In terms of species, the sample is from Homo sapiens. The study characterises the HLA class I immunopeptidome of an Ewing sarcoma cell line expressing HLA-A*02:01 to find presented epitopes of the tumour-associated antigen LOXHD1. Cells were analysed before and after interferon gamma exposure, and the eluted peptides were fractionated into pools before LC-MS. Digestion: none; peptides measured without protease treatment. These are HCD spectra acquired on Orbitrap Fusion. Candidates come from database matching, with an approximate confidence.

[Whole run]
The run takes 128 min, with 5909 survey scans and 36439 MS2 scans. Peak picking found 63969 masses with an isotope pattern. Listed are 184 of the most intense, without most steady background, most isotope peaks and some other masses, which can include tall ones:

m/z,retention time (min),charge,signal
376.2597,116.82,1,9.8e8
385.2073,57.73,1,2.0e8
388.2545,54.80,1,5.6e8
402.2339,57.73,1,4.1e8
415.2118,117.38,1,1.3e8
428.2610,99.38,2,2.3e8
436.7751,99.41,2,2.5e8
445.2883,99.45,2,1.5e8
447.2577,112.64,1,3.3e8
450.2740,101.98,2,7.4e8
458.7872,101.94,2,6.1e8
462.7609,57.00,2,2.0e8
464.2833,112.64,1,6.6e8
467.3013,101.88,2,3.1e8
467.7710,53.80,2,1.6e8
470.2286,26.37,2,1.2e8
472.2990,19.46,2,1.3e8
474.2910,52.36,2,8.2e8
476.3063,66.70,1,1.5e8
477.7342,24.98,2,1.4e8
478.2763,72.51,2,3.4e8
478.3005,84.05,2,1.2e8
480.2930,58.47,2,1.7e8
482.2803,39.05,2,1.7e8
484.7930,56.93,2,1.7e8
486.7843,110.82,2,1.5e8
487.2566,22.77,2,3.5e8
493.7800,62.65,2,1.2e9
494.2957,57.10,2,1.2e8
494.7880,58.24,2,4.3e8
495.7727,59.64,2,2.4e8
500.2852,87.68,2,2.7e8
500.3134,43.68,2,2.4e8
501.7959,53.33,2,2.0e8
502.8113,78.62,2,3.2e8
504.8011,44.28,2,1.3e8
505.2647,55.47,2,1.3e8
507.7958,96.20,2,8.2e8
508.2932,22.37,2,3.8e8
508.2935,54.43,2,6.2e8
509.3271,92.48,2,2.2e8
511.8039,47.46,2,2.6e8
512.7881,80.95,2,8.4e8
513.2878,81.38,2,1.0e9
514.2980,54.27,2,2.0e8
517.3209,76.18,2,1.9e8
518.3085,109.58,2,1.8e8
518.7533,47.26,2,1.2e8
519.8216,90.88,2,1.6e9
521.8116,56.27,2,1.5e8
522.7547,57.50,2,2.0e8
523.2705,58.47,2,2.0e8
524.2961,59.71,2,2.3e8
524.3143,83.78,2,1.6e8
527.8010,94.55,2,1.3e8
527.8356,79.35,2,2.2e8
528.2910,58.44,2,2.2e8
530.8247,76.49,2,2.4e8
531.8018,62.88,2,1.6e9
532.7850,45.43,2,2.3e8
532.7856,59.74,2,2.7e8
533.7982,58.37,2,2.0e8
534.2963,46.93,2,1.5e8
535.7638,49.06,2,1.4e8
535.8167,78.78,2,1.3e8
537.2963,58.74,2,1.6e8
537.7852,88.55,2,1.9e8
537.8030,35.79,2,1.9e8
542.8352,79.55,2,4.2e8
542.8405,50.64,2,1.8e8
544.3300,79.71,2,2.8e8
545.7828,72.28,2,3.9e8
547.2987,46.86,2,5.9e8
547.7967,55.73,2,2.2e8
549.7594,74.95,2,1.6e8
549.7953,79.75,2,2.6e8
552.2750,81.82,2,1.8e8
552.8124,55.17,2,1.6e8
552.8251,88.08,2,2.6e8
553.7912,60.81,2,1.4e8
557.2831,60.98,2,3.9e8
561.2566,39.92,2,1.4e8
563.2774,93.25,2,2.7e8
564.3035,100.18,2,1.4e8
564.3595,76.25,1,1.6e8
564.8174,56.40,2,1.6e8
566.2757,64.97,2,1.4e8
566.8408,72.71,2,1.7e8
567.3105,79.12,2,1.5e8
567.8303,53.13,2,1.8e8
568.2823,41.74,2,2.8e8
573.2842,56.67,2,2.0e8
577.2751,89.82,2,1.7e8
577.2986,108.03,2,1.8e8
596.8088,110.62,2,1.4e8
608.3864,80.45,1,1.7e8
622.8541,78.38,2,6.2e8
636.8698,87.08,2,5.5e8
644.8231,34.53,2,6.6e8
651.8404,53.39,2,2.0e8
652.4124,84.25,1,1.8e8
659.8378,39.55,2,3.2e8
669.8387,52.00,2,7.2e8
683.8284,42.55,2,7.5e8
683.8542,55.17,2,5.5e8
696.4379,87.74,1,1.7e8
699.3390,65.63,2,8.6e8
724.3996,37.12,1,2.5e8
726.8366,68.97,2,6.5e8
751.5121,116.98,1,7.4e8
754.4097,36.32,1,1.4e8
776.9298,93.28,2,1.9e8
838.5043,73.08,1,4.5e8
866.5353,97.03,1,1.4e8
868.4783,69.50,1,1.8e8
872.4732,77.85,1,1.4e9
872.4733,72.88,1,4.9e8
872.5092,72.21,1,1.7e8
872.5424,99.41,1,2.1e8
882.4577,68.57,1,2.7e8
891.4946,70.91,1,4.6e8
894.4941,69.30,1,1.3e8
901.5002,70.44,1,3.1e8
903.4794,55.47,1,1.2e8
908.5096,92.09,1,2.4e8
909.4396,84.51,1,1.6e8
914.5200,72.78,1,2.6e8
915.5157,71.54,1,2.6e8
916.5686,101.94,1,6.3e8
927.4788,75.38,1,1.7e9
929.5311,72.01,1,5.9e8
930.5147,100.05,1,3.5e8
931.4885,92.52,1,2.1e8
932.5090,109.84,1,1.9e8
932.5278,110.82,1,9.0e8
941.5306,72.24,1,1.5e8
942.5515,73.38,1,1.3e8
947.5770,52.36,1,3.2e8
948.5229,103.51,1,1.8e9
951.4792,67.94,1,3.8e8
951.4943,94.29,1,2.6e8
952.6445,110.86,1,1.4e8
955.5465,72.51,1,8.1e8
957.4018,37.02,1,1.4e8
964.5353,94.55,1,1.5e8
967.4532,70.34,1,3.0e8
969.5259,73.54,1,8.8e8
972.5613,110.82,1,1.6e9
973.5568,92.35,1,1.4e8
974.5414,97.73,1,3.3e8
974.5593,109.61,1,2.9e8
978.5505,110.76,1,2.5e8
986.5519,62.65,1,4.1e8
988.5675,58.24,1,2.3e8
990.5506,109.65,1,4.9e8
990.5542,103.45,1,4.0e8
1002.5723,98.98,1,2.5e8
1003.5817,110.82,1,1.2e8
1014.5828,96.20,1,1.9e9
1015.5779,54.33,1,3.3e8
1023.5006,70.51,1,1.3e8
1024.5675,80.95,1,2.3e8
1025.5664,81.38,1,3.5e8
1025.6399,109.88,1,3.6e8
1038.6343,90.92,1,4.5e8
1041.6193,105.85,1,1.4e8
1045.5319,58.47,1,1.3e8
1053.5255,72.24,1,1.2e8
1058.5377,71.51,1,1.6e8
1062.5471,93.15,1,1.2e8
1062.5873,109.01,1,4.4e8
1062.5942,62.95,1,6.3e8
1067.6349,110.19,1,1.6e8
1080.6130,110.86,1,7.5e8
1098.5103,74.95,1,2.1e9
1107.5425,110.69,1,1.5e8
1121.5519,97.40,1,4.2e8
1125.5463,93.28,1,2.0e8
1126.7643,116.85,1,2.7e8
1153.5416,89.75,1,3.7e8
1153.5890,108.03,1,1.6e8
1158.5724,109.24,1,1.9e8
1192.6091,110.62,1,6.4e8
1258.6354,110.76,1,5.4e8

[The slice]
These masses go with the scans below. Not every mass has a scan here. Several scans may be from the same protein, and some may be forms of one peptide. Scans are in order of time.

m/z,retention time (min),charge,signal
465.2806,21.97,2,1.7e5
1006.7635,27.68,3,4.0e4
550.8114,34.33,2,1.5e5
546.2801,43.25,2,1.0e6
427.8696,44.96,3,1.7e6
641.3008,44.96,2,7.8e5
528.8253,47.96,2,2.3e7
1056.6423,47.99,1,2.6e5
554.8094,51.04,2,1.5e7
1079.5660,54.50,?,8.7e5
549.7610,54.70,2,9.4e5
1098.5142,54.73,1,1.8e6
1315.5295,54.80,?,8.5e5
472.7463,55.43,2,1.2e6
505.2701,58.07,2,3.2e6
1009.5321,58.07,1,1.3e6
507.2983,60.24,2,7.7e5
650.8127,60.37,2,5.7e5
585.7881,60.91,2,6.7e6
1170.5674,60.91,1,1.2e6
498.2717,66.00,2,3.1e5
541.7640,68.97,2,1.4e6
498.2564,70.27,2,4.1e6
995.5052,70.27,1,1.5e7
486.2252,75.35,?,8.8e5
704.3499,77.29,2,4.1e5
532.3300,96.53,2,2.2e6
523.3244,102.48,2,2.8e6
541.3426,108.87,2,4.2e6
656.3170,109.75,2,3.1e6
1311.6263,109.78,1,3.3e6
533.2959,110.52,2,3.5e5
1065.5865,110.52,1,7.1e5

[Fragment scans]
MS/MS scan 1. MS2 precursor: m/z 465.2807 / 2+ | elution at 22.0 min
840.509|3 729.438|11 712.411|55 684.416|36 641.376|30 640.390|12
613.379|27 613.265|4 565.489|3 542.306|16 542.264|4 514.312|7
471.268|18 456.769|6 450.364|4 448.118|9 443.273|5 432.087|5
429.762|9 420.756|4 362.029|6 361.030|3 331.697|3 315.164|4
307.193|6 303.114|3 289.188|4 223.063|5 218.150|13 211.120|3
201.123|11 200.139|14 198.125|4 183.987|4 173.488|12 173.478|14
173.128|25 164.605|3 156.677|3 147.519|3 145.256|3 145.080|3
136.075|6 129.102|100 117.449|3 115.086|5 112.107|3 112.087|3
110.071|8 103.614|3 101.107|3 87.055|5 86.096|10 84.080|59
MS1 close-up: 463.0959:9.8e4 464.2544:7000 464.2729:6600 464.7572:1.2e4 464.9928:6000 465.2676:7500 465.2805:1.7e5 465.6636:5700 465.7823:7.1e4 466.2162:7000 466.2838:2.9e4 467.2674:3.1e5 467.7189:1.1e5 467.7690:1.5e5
Peak annotations:
84.080	imm K-NH3
86.096	imm L/I
87.055	imm N
101.107	imm K
112.087	imm R-NH3
173.128	a2
200.139	y2-H2O
201.123	b2
218.150	y2
289.188	y3
315.164	b3
420.756	b8++
443.273	a4
456.769	precursor-NH3++
471.268	b4
514.312	a5
542.306	b5
613.379	a6
641.376	b6
684.416	a7
712.411	b7
729.438	y7
840.509	b8
Candidate peptides:
#1 SLNRAVAKA, confident, 99%
Source protein: DNA-directed RNA polymerase I subunit RPA49 (POLR1E, Q9GZS1)

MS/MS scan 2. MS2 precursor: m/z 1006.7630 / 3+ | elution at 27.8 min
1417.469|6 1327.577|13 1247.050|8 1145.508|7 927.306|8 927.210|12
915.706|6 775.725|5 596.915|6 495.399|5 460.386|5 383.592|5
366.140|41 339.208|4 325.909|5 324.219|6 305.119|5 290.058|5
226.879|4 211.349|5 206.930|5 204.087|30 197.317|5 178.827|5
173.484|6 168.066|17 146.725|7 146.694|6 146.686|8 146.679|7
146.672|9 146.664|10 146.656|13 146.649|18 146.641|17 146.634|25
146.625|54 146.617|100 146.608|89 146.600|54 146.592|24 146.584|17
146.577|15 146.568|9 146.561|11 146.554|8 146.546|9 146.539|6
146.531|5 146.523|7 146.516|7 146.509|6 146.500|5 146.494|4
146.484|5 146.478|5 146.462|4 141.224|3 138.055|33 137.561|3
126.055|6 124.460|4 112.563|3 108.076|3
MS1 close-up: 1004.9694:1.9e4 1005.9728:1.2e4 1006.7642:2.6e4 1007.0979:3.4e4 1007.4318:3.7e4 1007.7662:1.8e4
Peak annotations: -
Candidate peptides: unknown

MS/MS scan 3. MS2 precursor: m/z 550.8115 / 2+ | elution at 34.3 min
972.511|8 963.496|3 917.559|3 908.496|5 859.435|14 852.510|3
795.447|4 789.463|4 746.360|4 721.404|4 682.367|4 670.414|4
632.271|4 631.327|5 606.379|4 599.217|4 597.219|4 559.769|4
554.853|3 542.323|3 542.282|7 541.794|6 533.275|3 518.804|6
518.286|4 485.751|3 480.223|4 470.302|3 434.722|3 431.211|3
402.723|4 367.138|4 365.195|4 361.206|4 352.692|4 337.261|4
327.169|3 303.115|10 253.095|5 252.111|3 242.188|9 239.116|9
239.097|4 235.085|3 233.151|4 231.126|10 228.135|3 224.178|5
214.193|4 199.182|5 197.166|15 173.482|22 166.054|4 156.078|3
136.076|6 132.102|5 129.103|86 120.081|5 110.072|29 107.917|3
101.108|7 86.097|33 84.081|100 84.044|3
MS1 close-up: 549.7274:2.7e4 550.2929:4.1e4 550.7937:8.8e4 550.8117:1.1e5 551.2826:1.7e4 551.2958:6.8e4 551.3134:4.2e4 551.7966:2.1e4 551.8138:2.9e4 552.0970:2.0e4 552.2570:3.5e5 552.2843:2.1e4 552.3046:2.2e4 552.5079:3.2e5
Peak annotations:
84.081	imm K-NH3
86.097	imm L/I
101.108	a1
110.072	imm H
166.054	y1
214.193	a2
224.178	b2-H2O
239.116	y2-CH4SO
242.188	b2
303.115	y2
337.261	b3-H2O
431.211	y3
470.302	b4
631.327	y5
670.414	b6
746.360	y6
795.447	y7-CH4SO
859.435	y7
917.559	b8-H2O
972.511	y8
Candidate peptides:
#1 KLLDSLKHM(ox), confident, 99%
Source protein: Chromodomain-helicase-DNA-binding protein 8 (CHD8, Q9HCK8)

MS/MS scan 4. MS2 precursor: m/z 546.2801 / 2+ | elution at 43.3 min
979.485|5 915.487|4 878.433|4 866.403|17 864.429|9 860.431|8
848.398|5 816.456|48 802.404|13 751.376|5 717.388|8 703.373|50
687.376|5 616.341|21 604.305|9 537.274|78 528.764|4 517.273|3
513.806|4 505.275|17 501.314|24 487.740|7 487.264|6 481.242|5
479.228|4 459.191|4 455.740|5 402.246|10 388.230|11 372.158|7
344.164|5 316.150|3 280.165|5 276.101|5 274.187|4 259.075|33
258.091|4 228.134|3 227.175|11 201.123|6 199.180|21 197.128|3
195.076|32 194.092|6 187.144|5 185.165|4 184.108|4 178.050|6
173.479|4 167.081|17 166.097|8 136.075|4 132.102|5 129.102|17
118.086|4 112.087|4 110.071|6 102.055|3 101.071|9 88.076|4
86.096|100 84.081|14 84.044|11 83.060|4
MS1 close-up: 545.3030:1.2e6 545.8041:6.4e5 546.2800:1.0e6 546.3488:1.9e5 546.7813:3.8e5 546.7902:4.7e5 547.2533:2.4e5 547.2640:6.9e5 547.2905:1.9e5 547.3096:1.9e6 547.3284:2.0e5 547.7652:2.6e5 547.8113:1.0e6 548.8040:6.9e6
Peak annotations:
84.044	imm Q-NH3
86.096	imm L/I
101.071	a1
112.087	imm R-NH3
118.086	y1
201.123	internal LS
228.134	internal LN
258.091	b2-H2O
259.075	b2-NH3
274.187	y2
276.101	b2
316.150	internal LSD
372.158	b3-NH3
388.230	y3
459.191	b4-NH3
479.228	b8-NH3++
487.740	b8++
501.314	y4
537.274	precursor-H2O++
616.341	y5
703.373	y6
816.456	y7
Candidate peptides:
#1 QM(ox)LSDLNRV, confident, 99%
Source protein: Transcription factor RFX3 (RFX3, P48380) (or a close relative)
Apparently also in the isolation window: ILDM(ox)RTNTI/2 at m/z 546.79, with y1 132.102, b2 227.175, y6 751.376, b7 860.431, y7 866.403, y8 979.485

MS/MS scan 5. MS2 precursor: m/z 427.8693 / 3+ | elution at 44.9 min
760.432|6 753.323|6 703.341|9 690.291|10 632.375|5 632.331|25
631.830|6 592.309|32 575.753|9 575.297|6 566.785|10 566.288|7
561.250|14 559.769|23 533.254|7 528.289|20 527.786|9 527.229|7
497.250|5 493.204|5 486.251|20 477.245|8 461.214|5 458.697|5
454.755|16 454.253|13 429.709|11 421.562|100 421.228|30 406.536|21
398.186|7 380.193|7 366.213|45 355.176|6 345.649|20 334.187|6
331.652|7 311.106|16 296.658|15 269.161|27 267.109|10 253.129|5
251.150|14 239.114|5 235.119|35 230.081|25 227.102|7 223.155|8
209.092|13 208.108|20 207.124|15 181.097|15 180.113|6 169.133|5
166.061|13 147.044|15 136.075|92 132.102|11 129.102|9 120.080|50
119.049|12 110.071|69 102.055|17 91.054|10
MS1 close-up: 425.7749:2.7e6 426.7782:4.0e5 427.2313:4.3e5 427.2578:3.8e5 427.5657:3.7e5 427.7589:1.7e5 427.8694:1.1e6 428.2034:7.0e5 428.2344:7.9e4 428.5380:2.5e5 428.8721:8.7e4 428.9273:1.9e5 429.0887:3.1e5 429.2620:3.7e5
Peak annotations:
102.055	imm E
110.071	imm H
132.102	y1
136.075	imm Y
251.150	y2-H2O
269.161	y2
296.658	y5++
311.106	b2
345.649	b5++
366.213	y3
380.193	internal IHE
398.186	internal M(ox)IH
406.536	precursor-CH4SO+++
429.709	y7++
458.697	b7++
461.214	internal PEPH
477.245	y4-H2O
486.251	y8++
493.204	internal HEPE
497.250	b4-CH4SO
527.229	internal M(ox)IHE
533.254	a4
559.769	y9++
561.250	b4
575.753	b9++
592.309	y5
690.291	b5
703.341	y6-H2O
Candidate peptides:
#1 YM(ox)IHEPEPHI, confident, 99%
Source protein: Cyclin-dependent kinases regulatory subunit 1 (CKS1B, P61024) (or a close relative)

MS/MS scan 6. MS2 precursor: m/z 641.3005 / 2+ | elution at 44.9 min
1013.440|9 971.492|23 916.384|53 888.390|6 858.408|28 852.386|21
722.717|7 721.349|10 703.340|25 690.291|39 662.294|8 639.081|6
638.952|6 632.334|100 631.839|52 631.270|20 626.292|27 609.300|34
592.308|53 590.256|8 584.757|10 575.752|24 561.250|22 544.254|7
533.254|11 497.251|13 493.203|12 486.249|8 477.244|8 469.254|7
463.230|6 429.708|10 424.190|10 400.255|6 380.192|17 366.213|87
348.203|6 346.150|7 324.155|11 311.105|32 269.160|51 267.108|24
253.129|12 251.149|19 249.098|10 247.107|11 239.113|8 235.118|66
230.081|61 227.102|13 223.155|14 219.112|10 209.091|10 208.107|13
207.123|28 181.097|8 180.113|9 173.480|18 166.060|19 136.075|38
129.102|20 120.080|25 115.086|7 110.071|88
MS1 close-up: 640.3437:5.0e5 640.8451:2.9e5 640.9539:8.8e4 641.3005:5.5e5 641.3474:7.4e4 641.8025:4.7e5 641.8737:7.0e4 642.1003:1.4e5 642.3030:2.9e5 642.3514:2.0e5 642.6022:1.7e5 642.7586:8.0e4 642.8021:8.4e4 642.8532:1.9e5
Same neutral mass as scan 5, at another charge and at about the same time. Shared peaks include scan 5's b4, b5, b9++, y2, y3, y5, y7++ and y8++.
Peak annotations:
110.071	imm H
136.075	imm Y
207.123	internal PH-CO
209.091	internal EP-H2O
227.102	internal EP
235.118	internal PH
239.113	internal HE-CO
247.107	b2-CH4SO
249.098	internal HE-H2O
251.149	y2-H2O
267.108	internal HE
269.160	y2
311.105	b2
324.155	internal PEP
348.203	y3-H2O
366.213	y3
380.192	internal IHE
424.190	b3
429.708	y7++
477.244	y4-H2O
486.249	y8++
493.203	internal HEPE
497.251	b4-CH4SO
533.254	a4
561.250	b4
575.752	b9++
592.308	y5
609.300	precursor-CH4SO++
626.292	b5-CH4SO
662.294	a5
690.291	b5
703.340	y6-H2O
721.349	y6
852.386	b7-CH4SO
858.408	y7
888.390	a7
916.384	b7
971.492	y8
1013.440	b8
Candidate peptides:
#1 YM(ox)IHEPEPHI, confident, 99%
Source protein: Cyclin-dependent kinases regulatory subunit 1 (CKS1B, P61024) (or a close relative)

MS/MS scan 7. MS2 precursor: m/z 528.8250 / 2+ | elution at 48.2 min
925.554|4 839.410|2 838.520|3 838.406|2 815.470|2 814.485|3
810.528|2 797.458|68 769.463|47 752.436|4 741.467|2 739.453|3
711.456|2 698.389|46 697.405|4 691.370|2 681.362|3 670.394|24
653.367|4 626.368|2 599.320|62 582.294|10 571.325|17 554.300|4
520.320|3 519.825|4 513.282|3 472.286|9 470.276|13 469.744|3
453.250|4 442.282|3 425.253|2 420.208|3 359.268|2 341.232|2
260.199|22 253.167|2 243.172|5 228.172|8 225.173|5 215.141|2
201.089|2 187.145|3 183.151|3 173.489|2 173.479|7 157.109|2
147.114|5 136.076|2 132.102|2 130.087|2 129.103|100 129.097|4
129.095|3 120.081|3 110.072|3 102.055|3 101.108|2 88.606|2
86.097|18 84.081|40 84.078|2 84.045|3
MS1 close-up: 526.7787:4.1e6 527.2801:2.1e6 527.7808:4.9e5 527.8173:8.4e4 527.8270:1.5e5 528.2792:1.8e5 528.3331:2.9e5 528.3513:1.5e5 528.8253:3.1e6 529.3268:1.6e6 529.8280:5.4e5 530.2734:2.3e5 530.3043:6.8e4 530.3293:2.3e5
Peak annotations:
84.045	imm E-H2O
84.081	imm K-NH3
86.097	imm L/I
101.108	imm K
102.055	imm E
132.102	y1
201.089	internal AE
228.172	internal VK
243.172	y2-NH3
253.167	b2-NH3
260.199	y2
341.232	b3
359.268	y3
442.282	a4
453.250	b4-NH3
470.276	b4
519.825	precursor-H2O++
520.320	precursor-NH3++
571.325	a5
582.294	b5-NH3
599.320	b5
670.394	a6
681.362	b6-NH3
698.389	b6
769.463	a7
797.458	b7
925.554	b8
Candidate peptides:
#1 RIAEEVVKI, confident, 99%
Source protein: Cytoplasmic dynein 2 heavy chain 1 (DYNC2H1, Q8NCM8)
Apparently also in the isolation window: RLNELLVKA/2 at m/z 528.33, with b4 513.282, b5 626.368, b6 739.453, b7 838.520

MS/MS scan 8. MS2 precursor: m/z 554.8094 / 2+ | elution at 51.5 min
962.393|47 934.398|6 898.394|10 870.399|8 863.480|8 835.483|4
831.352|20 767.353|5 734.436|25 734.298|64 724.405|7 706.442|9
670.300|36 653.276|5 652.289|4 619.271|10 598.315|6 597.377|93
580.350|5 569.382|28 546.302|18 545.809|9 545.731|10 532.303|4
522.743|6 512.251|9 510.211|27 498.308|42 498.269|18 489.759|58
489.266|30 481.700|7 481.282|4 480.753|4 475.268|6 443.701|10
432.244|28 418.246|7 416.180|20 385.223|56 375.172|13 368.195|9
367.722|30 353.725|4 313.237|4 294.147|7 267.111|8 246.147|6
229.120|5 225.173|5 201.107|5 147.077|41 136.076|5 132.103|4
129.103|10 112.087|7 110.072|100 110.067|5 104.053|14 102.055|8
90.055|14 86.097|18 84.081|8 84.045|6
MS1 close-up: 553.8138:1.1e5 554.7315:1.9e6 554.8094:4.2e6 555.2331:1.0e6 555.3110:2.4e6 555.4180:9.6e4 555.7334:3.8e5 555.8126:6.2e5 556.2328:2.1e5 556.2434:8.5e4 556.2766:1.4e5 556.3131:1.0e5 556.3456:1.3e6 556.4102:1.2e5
Peak annotations:
84.045	imm E-H2O
86.097	imm L/I
102.055	imm E
110.072	imm H
112.087	imm R-NH3
132.103	y1
229.120	y2-NH3
246.147	y2
267.111	internal HE
367.722	b6++
368.195	b3-NH3
385.223	b3
432.244	b7++
480.753	b8-NH3++
481.282	b4-NH3
489.266	b8++
498.308	b4
512.251	y4
545.809	precursor-H2O++
546.302	precursor-NH3++
569.382	a5
580.350	b5-NH3
597.377	b5
706.442	a6
724.405	y6
734.436	b6
835.483	a7
863.480	b7
Candidate peptides:
#1 RLDIVHENL, confident, 99%
Source protein: Cyclin-dependent kinase 17 (CDK17, Q00537)
Apparently also in the isolation window: RM(ox)WEDPMGA/2 at m/z 554.73, with y1 90.055, y2 147.077, y4 375.172, b4 619.271, b5 734.298, b6 831.352, b7 962.393

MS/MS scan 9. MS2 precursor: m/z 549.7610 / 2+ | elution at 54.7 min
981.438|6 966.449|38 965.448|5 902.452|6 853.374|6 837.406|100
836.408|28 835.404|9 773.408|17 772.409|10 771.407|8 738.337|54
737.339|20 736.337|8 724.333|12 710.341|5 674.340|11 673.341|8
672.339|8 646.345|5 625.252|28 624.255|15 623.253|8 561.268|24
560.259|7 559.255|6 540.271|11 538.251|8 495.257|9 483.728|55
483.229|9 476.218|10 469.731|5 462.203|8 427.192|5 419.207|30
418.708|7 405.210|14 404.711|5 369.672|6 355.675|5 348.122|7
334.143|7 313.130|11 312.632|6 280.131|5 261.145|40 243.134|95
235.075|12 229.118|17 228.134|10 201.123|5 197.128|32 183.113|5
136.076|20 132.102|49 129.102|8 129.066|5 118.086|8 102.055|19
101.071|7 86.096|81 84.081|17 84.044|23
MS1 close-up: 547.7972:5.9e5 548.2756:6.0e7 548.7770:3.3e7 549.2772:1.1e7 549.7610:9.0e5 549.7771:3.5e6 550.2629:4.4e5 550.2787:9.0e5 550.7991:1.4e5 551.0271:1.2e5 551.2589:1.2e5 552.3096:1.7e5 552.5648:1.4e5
Peak annotations:
84.044	imm E-H2O
101.071	imm Q
102.055	imm E
118.086	y1
136.076	imm Y
228.134	y2-H2O
229.118	y2-NH3
235.075	b2
334.143	b3
462.203	b4
538.251	y4
561.268	b5
724.333	b6
853.374	b7
981.438	b8
Candidate peptides:
#1 SM(ox)VQVYEQV, probable, 90%
Source protein: Cytoplasmic dynein 2 heavy chain 1 (DYNC2H1, Q8NCM8)

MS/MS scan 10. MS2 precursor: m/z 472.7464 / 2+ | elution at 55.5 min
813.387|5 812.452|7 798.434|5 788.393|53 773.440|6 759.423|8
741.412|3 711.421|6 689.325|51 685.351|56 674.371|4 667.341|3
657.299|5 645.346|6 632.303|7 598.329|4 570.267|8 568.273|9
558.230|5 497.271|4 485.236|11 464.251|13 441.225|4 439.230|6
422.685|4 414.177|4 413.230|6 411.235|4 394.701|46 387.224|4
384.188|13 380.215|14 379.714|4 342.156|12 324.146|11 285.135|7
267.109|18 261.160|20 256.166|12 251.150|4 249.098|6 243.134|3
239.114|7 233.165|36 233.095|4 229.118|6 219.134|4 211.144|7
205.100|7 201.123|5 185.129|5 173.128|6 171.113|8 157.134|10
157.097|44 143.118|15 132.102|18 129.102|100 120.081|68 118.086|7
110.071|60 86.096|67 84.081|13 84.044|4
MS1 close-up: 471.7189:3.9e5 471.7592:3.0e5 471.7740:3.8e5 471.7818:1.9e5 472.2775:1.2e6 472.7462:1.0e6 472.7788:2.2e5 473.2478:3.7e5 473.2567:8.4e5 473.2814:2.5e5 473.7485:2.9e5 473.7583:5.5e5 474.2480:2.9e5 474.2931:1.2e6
Peak annotations:
84.044	imm E-H2O
86.096	imm L/I
110.071	imm H
120.081	imm F
129.102	a2
132.102	y1
157.097	b2
201.123	y2-H2O
219.134	y2
239.114	internal HE-CO
249.098	internal HE-H2O
256.166	b3
267.109	internal HE
285.135	internal FH
342.156	internal GFH
394.701	y7++
414.177	internal FHE
441.225	internal VGFH
485.236	y4
632.303	y5
689.325	y6
788.393	y7
813.387	b8
Candidate peptides:
#1 GVVGFHESL, confident, 99%
Source protein: Retinol dehydrogenase 10 (RDH10, Q8IZV5)

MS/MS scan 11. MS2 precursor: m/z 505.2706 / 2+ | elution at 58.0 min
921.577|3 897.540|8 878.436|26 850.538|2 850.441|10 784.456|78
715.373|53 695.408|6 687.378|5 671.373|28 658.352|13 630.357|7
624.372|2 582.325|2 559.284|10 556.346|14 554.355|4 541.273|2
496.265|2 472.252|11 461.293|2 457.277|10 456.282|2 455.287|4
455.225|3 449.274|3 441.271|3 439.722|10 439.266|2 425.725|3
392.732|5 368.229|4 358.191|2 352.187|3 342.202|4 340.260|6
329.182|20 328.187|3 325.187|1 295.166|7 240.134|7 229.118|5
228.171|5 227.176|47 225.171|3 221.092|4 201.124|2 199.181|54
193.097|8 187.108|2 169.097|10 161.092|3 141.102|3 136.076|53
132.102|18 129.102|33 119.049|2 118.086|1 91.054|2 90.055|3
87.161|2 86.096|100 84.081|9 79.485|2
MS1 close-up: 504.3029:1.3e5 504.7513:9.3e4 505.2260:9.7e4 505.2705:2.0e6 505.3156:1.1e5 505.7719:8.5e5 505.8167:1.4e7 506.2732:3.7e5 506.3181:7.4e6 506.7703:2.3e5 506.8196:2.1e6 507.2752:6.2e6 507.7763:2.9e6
Peak annotations:
86.096	imm L/I
132.102	y1
136.076	imm Y
169.097	internal SV-H2O
187.108	internal SV
193.097	internal GY-CO
201.124	internal LS
221.092	internal GY
295.166	y2
352.187	y3
358.191	b7++
439.722	b8++
455.225	b4-NH3
472.252	b4
496.265	precursor-H2O++
541.273	b5-H2O
559.284	b5
630.357	a6
658.352	b6
687.378	a7
715.373	b7
850.441	a8
878.436	b8
Candidate peptides:
#1 RLSDSVGYL, confident, 99%
Source protein: Serine protease FAM111A (FAM111A, Q96PZ2)

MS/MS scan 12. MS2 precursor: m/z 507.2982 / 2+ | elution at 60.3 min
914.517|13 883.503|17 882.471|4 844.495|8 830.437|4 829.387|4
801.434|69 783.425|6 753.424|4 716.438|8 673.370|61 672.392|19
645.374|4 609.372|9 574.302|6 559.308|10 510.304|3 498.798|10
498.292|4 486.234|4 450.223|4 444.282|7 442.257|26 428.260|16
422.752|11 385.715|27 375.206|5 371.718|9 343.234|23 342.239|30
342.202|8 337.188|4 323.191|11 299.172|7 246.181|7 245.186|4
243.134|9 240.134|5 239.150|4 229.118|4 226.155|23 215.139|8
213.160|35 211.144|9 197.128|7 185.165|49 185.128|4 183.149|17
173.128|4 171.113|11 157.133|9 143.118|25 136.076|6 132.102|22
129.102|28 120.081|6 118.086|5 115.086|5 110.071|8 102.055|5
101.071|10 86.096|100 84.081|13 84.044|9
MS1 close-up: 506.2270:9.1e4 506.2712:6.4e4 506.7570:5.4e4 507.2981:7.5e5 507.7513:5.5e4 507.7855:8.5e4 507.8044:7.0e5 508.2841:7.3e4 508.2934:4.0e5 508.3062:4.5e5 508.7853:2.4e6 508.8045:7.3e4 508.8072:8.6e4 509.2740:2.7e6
Peak annotations:
84.044	imm E-H2O
84.081	imm K-NH3
86.096	imm L/I
102.055	imm E
118.086	y1
185.165	a2
213.160	b2
246.181	y2
342.202	b3
343.234	y3
444.282	y4
498.292	precursor-H2O++
559.308	y5
672.392	y6
783.425	y7-H2O
801.434	y7
914.517	y8
Candidate peptides:
#1 VLEIDTPKV, confident, 99%
Source protein: Collagen alpha-1(V) chain (COL5A1, P20908)
Apparently also in the isolation window: GLQKM(ox)VPLL/2 at m/z 507.80, with y1 132.102, b2 171.113, y2 245.186, b3 299.172, y3 342.239, b5 574.302, b6 673.370, y6 716.438, y7 844.495, b8 883.503

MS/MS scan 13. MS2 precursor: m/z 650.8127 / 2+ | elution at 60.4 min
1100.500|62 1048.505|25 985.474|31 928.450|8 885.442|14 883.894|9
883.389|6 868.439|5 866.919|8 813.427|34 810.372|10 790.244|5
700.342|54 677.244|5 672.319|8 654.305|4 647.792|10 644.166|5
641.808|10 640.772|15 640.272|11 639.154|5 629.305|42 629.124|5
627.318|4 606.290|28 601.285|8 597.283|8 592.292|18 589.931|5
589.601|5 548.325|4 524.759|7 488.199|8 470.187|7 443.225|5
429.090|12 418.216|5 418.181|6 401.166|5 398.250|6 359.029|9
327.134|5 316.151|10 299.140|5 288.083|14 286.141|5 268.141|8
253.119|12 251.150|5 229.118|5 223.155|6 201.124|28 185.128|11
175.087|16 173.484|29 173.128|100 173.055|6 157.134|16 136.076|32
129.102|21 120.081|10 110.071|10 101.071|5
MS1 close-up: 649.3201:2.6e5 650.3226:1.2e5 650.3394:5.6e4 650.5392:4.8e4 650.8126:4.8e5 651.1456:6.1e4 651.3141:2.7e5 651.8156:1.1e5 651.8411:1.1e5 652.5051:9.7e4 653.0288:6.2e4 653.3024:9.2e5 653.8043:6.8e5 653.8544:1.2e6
Peak annotations:
136.076	imm Y
157.134	internal LA-CO
173.055	internal DG
173.128	a2
185.128	internal LA
201.124	b2
229.118	internal LD
253.119	y2
286.141	internal LDG
288.083	internal DGD
299.140	internal YY-CO
316.151	b3
327.134	internal YY
398.250	internal LAGR
401.166	internal LDGD
443.225	b9++
470.187	b5-H2O
488.199	b5
524.759	b10++
597.283	b11-H2O++
601.285	b6
606.290	b11++
629.305	y5
641.808	precursor-H2O++
654.305	b7-H2O
672.319	b7
700.342	y6
813.427	y7
885.442	b9
928.450	y8
985.474	y9
1048.505	b10
1100.500	y10
Candidate peptides:
#1 SLDGDLAGRYYA, confident, 99%
Source protein: Creatine kinase B-type (CKB, P12277)

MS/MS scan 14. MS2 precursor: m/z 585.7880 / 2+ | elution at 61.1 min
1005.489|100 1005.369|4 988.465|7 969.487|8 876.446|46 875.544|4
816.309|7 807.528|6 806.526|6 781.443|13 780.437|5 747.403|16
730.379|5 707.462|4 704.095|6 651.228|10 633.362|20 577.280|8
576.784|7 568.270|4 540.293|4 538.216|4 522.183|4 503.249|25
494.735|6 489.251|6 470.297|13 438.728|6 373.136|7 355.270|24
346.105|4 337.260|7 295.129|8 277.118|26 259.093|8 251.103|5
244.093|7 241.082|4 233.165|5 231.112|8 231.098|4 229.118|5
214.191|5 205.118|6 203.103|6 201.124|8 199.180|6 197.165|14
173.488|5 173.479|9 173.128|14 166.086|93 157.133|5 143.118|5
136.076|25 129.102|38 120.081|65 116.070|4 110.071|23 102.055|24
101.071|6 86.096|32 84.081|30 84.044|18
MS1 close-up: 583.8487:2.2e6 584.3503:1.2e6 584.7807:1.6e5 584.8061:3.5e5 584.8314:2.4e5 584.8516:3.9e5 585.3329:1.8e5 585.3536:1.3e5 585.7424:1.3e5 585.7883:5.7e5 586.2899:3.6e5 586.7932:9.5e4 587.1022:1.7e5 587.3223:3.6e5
Peak annotations:
84.044	imm E-H2O
84.081	imm K-NH3
86.096	imm L/I
102.055	imm E
120.081	imm F
136.076	imm Y
166.086	y1
201.124	internal ID-CO
214.191	a2
229.118	internal ID
231.098	internal EE-CO
241.082	internal EE-H2O
244.093	internal NE
259.093	internal EE
277.118	y2-H2O
295.129	y2
337.260	b3-H2O
355.270	b3
373.136	internal NEE
438.728	b7++
470.297	b4
494.735	b8-NH3++
503.249	b8++
522.183	internal DYNE
538.216	y4
576.784	precursor-H2O++
577.280	precursor-NH3++
633.362	b5
730.379	b6-NH3
747.403	b6
816.309	y6
876.446	b7
988.465	b8-NH3
1005.489	b8
Candidate peptides:
#1 KIIDYNEEF, confident, 99%
Source protein: Cytoplasmic dynein 2 heavy chain 1 (DYNC2H1, Q8NCM8)

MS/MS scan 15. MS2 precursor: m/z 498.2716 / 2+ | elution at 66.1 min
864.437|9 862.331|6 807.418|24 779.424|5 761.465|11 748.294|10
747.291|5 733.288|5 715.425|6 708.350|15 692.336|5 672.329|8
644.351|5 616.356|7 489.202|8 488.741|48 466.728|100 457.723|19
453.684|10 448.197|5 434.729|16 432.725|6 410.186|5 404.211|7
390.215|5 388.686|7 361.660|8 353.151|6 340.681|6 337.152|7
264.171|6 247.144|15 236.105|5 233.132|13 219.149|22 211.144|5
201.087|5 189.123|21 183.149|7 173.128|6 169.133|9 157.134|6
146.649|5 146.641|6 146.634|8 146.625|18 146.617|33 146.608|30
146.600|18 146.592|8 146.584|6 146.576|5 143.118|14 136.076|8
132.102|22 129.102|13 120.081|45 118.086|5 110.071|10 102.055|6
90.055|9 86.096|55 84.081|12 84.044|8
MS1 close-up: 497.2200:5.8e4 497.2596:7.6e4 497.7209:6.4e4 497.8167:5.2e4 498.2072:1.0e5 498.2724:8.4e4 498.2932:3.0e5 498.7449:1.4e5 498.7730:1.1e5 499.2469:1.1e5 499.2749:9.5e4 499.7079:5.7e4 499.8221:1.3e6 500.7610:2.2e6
Peak annotations:
86.096	imm L/I
120.081	imm F
132.102	y1
189.123	y2
404.211	b7++
432.725	b8++
448.197	b4
644.351	b6-CH4SO
708.350	b6
761.465	y7
779.424	a7
807.418	b7
864.437	b8
Candidate peptides:
#1 SM(ox)GRIFVGL, confident, 99%
Source protein: Cytoplasmic dynein 2 heavy chain 1 (DYNC2H1, Q8NCM8)

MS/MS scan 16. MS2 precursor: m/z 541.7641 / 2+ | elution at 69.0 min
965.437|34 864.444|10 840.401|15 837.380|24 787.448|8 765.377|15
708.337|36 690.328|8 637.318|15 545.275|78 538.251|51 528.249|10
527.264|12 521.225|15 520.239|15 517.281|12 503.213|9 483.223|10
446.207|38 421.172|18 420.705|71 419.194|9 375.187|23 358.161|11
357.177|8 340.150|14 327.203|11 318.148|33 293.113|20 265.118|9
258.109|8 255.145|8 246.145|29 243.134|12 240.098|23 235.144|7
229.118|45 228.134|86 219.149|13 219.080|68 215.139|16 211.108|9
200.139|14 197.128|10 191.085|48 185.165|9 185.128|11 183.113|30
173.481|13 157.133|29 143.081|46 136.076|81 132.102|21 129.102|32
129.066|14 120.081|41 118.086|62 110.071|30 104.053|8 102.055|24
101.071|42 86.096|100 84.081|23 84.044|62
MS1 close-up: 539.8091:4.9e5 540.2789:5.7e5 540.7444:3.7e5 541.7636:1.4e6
Compared with scan 9, the neutral mass is about 15.99 Da lighter. Shared peaks include that scan's y1 and y4. Moved by the same mass: scan 9's b2 to 219.080, b3 to 318.148, b4 to 446.207, b5 to 545.275, b6 to 708.337.
Peak annotations:
84.044	imm E-H2O
101.071	imm Q
102.055	imm E
104.053	imm M
118.086	y1
136.076	imm Y
191.085	a2
219.080	b2
228.134	y2-H2O
229.118	y2-NH3
240.098	internal EQ-H2O
246.145	y2
258.109	internal EQ
265.118	internal YE-CO
293.113	internal YE
318.148	b3
327.203	internal VQV
357.177	y3-H2O
358.161	y3-NH3
375.187	y3
421.172	internal YEQ
446.207	b4
517.281	a5
520.239	y4-H2O
521.225	y4-NH3
527.264	b5-H2O
528.249	b5-NH3
538.251	y4
545.275	b5
637.318	y5
690.328	b6-H2O
708.337	b6
765.377	y6
837.380	b7
864.444	y7
965.437	b8
Candidate peptides:
#1 SMVQVYEQV, confident, 99%
Source protein: Cytoplasmic dynein 2 heavy chain 1 (DYNC2H1, Q8NCM8)

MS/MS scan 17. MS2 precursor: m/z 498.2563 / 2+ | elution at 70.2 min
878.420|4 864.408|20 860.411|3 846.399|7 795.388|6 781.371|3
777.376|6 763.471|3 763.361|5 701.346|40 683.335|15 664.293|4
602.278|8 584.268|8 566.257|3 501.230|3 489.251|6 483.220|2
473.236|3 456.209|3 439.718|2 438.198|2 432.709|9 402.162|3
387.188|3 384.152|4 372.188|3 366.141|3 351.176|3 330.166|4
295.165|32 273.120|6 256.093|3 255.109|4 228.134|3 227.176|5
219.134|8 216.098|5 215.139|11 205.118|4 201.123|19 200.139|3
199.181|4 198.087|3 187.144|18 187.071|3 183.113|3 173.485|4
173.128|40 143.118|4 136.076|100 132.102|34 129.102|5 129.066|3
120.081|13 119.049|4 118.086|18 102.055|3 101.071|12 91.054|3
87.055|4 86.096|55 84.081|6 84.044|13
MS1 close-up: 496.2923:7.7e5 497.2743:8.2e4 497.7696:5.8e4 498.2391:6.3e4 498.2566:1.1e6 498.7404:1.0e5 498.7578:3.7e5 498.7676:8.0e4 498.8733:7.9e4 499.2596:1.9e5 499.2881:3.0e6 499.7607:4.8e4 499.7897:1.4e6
Peak annotations:
84.044	imm E-H2O
86.096	imm L/I
101.071	imm Q
102.055	imm E
132.102	y1
136.076	imm Y
173.128	a2
183.113	b2-H2O
187.071	internal EG
198.087	internal SQ-H2O
200.139	internal QV-CO
201.123	b2
216.098	internal SQ
228.134	internal QV
255.109	internal GSQ-H2O
273.120	internal GSQ
295.165	y2
330.166	b3
372.188	internal GSQV
387.188	b4
402.162	internal EGSQ
456.209	b5-H2O
489.251	precursor-H2O++
584.268	b6-H2O
602.278	b6
683.335	b7-H2O
701.346	b7
777.376	y7-H2O
795.388	y7
846.399	b8-H2O
864.408	b8
Candidate peptides:
#1 SLEGSQVYL, confident, 99%
Source protein: Late secretory pathway protein AVL9 homolog (AVL9, Q8NBF6)

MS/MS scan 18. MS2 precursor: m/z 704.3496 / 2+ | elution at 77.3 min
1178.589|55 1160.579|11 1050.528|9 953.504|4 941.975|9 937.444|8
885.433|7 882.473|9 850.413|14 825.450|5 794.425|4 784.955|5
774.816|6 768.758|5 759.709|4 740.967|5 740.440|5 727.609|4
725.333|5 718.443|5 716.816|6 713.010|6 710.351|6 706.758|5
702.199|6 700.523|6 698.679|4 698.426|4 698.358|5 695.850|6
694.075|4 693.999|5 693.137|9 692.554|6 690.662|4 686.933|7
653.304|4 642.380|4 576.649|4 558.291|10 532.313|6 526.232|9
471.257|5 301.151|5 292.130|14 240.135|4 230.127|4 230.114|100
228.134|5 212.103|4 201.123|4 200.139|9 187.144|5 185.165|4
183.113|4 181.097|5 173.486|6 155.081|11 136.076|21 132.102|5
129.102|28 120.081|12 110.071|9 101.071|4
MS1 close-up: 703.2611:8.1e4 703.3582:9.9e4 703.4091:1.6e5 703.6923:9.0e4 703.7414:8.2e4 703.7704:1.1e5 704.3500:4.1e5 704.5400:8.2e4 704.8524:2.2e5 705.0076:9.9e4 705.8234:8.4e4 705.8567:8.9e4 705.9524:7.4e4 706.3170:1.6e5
Peak annotations:
101.071	imm Q
136.076	imm Y
155.081	internal GP
183.113	internal LS-H2O
201.123	internal LS
212.103	y3-H2O
230.114	y3
292.130	b2
301.151	y4
471.257	y6
526.232	b4
558.291	y7
825.450	y10
850.413	b8
882.473	y11
937.444	b9
953.504	y12
1050.528	b10
1160.579	b12-H2O
1178.589	b12
Candidate peptides:
#1 YQYAGPGLSLGAPGG, confident, 99%
Source protein: Heparan-sulfate 6-O-sulfotransferase 1 (HS6ST1, O60243)

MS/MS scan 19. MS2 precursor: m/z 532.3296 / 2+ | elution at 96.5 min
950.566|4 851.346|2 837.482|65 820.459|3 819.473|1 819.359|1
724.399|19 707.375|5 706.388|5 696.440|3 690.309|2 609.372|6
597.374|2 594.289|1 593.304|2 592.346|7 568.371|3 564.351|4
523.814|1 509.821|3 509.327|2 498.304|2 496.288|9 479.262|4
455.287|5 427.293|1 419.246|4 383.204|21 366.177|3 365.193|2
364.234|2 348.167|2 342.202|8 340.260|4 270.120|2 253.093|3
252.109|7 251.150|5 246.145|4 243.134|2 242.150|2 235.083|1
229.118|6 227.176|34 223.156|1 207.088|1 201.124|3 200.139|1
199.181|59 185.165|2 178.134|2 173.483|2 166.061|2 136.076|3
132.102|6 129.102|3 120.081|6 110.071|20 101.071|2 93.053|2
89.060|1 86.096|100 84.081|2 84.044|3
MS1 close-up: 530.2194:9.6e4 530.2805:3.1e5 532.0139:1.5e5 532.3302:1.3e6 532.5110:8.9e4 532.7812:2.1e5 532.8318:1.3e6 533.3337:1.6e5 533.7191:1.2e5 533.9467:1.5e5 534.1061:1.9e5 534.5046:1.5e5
Peak annotations:
86.096	imm L/I
110.071	imm H
132.102	y1
199.181	a2
223.156	internal IH-CO
227.176	b2
229.118	y2-NH3
246.145	y2
251.150	internal IH
252.109	internal HN
340.260	b3
342.202	internal ILD
364.234	internal IIH
365.193	y3-H2O
366.177	y3-NH3
383.204	y3
419.246	y7++
427.293	a4
455.287	b4
479.262	y4-NH3
496.288	y4
523.814	precursor-NH3++
568.371	b5
592.346	y5-NH3
609.372	y5
706.388	y6-H2O
707.375	y6-NH3
724.399	y6
819.473	y7-H2O
820.459	y7-NH3
837.482	y7
950.566	y8
Candidate peptides:
#1 LILDIIHNI, confident, 99%
Source protein: Cytoplasmic dynein 2 heavy chain 1 (DYNC2H1, Q8NCM8)

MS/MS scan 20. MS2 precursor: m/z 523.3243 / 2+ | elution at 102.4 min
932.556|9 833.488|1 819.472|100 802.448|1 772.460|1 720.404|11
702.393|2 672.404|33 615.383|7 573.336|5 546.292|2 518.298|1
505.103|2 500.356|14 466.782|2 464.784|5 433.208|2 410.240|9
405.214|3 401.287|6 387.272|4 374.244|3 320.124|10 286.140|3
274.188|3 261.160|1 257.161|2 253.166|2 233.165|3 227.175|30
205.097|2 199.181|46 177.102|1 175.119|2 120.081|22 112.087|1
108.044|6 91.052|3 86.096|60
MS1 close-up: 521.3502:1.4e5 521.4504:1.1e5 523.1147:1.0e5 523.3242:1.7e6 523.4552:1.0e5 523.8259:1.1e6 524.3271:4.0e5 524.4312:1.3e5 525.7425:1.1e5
Peak annotations:
86.096	imm L/I
112.087	imm R-NH3
120.081	imm F
177.102	internal FG-CO
199.181	a2
205.097	internal FG
227.175	b2
233.165	internal LF-CO
257.161	y2-NH3
261.160	internal LF
274.188	y2
286.140	internal GDL
320.124	internal FGD
374.244	b3
387.272	y3
410.240	y7++
433.208	internal LFGD
464.784	b8++
466.782	y8++
500.356	y4
518.298	a5
546.292	b5
615.383	y5
672.404	y6
772.460	b7
802.448	y7-NH3
819.472	y7
932.556	y8
Candidate peptides:
#1 LLFGDLLRV, confident, 99%
Source protein: Cytoplasmic dynein 2 heavy chain 1 (DYNC2H1, Q8NCM8)

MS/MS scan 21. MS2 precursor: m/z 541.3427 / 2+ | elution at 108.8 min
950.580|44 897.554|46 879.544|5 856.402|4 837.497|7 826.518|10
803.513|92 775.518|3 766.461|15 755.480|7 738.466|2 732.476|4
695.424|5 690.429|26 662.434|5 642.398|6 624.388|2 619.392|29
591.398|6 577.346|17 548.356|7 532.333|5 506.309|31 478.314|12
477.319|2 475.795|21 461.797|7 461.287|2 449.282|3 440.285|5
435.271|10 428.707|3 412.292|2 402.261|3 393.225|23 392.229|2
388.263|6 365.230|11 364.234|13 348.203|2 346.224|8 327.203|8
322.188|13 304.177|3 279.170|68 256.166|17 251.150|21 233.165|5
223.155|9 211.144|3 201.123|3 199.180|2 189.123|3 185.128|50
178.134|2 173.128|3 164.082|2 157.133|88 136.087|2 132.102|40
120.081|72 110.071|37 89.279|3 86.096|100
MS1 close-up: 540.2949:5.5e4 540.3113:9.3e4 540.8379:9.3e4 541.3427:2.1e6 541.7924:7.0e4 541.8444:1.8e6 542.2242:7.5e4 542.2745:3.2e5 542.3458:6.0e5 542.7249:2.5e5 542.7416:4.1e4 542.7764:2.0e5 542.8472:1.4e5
Peak annotations:
86.096	imm L/I
110.071	imm H
120.081	imm F
132.102	y1
223.155	internal IH-CO
251.150	internal IH
279.170	y2
327.203	b3
364.234	internal LIH
402.261	b7++
412.292	a4
440.285	b4
475.795	b8++
477.319	internal LIHL
532.333	precursor-H2O++
642.398	y5
662.434	a6
690.429	b6
755.480	y6
775.518	a7
803.513	b7
950.580	b8
Candidate peptides:
#1 LVNLIHLFI, probable, 95%
Source protein: Pannexin-2 (PANX2, Q96RD6)

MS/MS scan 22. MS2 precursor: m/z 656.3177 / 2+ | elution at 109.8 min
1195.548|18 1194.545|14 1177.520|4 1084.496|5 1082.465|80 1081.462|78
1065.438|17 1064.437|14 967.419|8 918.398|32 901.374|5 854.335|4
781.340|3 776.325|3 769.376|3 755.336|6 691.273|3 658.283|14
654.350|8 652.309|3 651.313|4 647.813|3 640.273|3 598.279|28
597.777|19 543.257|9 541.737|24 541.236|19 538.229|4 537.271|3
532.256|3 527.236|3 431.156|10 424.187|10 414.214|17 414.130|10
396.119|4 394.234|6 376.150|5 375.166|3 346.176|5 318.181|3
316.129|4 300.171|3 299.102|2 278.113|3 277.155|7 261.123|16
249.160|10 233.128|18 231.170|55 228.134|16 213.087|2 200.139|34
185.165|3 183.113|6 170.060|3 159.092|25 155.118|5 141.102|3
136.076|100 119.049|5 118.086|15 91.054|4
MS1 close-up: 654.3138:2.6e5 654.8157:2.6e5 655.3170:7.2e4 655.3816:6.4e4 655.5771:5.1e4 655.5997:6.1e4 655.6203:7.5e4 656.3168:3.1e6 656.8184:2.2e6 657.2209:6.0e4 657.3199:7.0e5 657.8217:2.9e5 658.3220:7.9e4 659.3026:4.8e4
Peak annotations:
118.086	y1
136.076	imm Y
159.092	imm W
200.139	a2
213.087	internal DP
228.134	b2
231.170	y2
233.128	internal PY-CO
249.160	internal YL-CO
261.123	internal PY
277.155	internal YL
300.171	internal LW
316.129	internal WE
376.150	internal DPY
394.234	y3
414.214	b3
424.187	internal PYY
431.156	internal WED
537.271	internal PYYL
543.257	b4
640.273	b5-H2O
654.350	y5
658.283	b5
755.336	b6
769.376	y6
901.374	b7-NH3
918.398	b7
1064.437	b8-NH3
1065.438	b8-NH3 iso1
1081.462	b8
1082.465	b8 iso1
1084.496	y8
1177.520	b9-NH3
1194.545	b9
1195.548	b9 iso1
Candidate peptides:
#1 NLWEDPYYLV, confident, 99%
Source protein: Cytoplasmic dynein 2 heavy chain 1 (DYNC2H1, Q8NCM8)

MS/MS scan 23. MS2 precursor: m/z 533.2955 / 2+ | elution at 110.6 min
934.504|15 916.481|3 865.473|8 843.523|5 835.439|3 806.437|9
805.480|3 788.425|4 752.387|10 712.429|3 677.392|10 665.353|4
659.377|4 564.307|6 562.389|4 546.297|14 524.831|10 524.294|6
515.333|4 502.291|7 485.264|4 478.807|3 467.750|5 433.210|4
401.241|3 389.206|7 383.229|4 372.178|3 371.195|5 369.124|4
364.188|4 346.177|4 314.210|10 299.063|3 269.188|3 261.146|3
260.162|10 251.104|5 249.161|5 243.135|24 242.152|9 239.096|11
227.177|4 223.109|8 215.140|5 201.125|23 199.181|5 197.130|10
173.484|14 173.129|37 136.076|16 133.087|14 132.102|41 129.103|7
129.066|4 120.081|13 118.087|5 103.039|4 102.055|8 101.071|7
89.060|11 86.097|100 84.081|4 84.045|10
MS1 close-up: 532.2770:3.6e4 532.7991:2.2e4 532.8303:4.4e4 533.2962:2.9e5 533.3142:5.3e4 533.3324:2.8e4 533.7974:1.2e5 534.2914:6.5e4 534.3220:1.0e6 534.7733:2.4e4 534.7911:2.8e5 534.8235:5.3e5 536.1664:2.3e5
Peak annotations:
84.045	imm E-H2O
86.097	imm L/I
101.071	imm Q
102.055	imm E
132.102	y1
136.076	imm Y
173.129	a2
199.181	internal LI-CO
201.125	b2
223.109	internal SY-CO
227.177	internal LI
242.152	y2-H2O
243.135	y2-NH3
251.104	internal SY
260.162	y2
314.210	b3
346.177	internal ISY-H2O
364.188	internal ISY
371.195	y3-H2O
372.178	y3-NH3
383.229	b4-H2O
389.206	y3
401.241	b4
485.264	y4-NH3
502.291	y4
524.294	precursor-H2O++
546.297	b5-H2O
564.307	b5
659.377	b6-H2O
665.353	y5
677.392	b6
752.387	y6
788.425	b7-H2O
806.437	b7
865.473	y7
916.481	b8-H2O
Candidate peptides:
#1 SLISYLEQI, confident, 99%
Source protein: Carboxypeptidase E (CPE, P16870)

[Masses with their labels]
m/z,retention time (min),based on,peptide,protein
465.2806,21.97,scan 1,SLNRAVAKA,POLR1E
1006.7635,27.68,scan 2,not assigned,-
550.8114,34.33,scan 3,KLLDSLKHM(ox),CHD8
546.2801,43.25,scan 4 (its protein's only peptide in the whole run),QM(ox)LSDLNRV,RFX3 (or a close relative) (rests on one peptide)
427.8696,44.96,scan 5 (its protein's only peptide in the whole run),YM(ox)IHEPEPHI,CKS1B (or a close relative) (rests on one peptide)
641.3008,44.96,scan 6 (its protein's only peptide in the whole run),YM(ox)IHEPEPHI,CKS1B (or a close relative) (rests on one peptide)
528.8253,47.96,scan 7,RIAEEVVKI,DYNC2H1
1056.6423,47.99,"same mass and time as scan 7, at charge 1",RIAEEVVKI,DYNC2H1
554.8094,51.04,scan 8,RLDIVHENL,CDK17
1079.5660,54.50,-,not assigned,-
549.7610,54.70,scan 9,SM(ox)VQVYEQV,DYNC2H1
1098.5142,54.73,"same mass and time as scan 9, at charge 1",SM(ox)VQVYEQV,DYNC2H1
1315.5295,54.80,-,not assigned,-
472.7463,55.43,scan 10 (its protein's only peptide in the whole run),GVVGFHESL,RDH10 (rests on one peptide)
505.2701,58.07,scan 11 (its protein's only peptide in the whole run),RLSDSVGYL,FAM111A (rests on one peptide)
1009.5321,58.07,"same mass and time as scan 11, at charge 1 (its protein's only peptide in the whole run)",RLSDSVGYL,FAM111A (rests on one peptide)
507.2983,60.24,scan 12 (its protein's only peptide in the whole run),VLEIDTPKV,COL5A1 (rests on one peptide)
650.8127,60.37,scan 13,SLDGDLAGRYYA,CKB
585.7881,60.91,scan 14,KIIDYNEEF,DYNC2H1
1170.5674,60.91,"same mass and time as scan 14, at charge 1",KIIDYNEEF,DYNC2H1
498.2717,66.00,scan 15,SM(ox)GRIFVGL,DYNC2H1
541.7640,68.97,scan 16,SMVQVYEQV,DYNC2H1
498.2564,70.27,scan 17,SLEGSQVYL,AVL9
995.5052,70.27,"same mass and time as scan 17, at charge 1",SLEGSQVYL,AVL9
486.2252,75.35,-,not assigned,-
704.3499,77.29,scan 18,YQYAGPGLSLGAPGG,HS6ST1
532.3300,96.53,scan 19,LILDIIHNI,DYNC2H1
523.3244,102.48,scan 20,LLFGDLLRV,DYNC2H1
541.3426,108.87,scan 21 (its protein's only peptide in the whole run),LVNLIHLFI,PANX2 (rests on one peptide)
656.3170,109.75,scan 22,NLWEDPYYLV,DYNC2H1
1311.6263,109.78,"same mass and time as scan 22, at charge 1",NLWEDPYYLV,DYNC2H1
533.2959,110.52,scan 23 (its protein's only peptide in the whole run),SLISYLEQI,CPE (rests on one peptide)
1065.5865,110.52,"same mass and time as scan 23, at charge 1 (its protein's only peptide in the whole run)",SLISYLEQI,CPE (rests on one peptide)

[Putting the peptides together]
- Scans 7, 9, 14, 15, 16, 19, 20 and 22: 7 peptides of Cytoplasmic dynein 2 heavy chain 1 (DYNC2H1, Q8NCM8). These scans cover residues 271-280, 1228-1236, 1599-1607, 1723-1731, 2472-2480, 2959-2967 and 3358-3366 of its 4307 residues.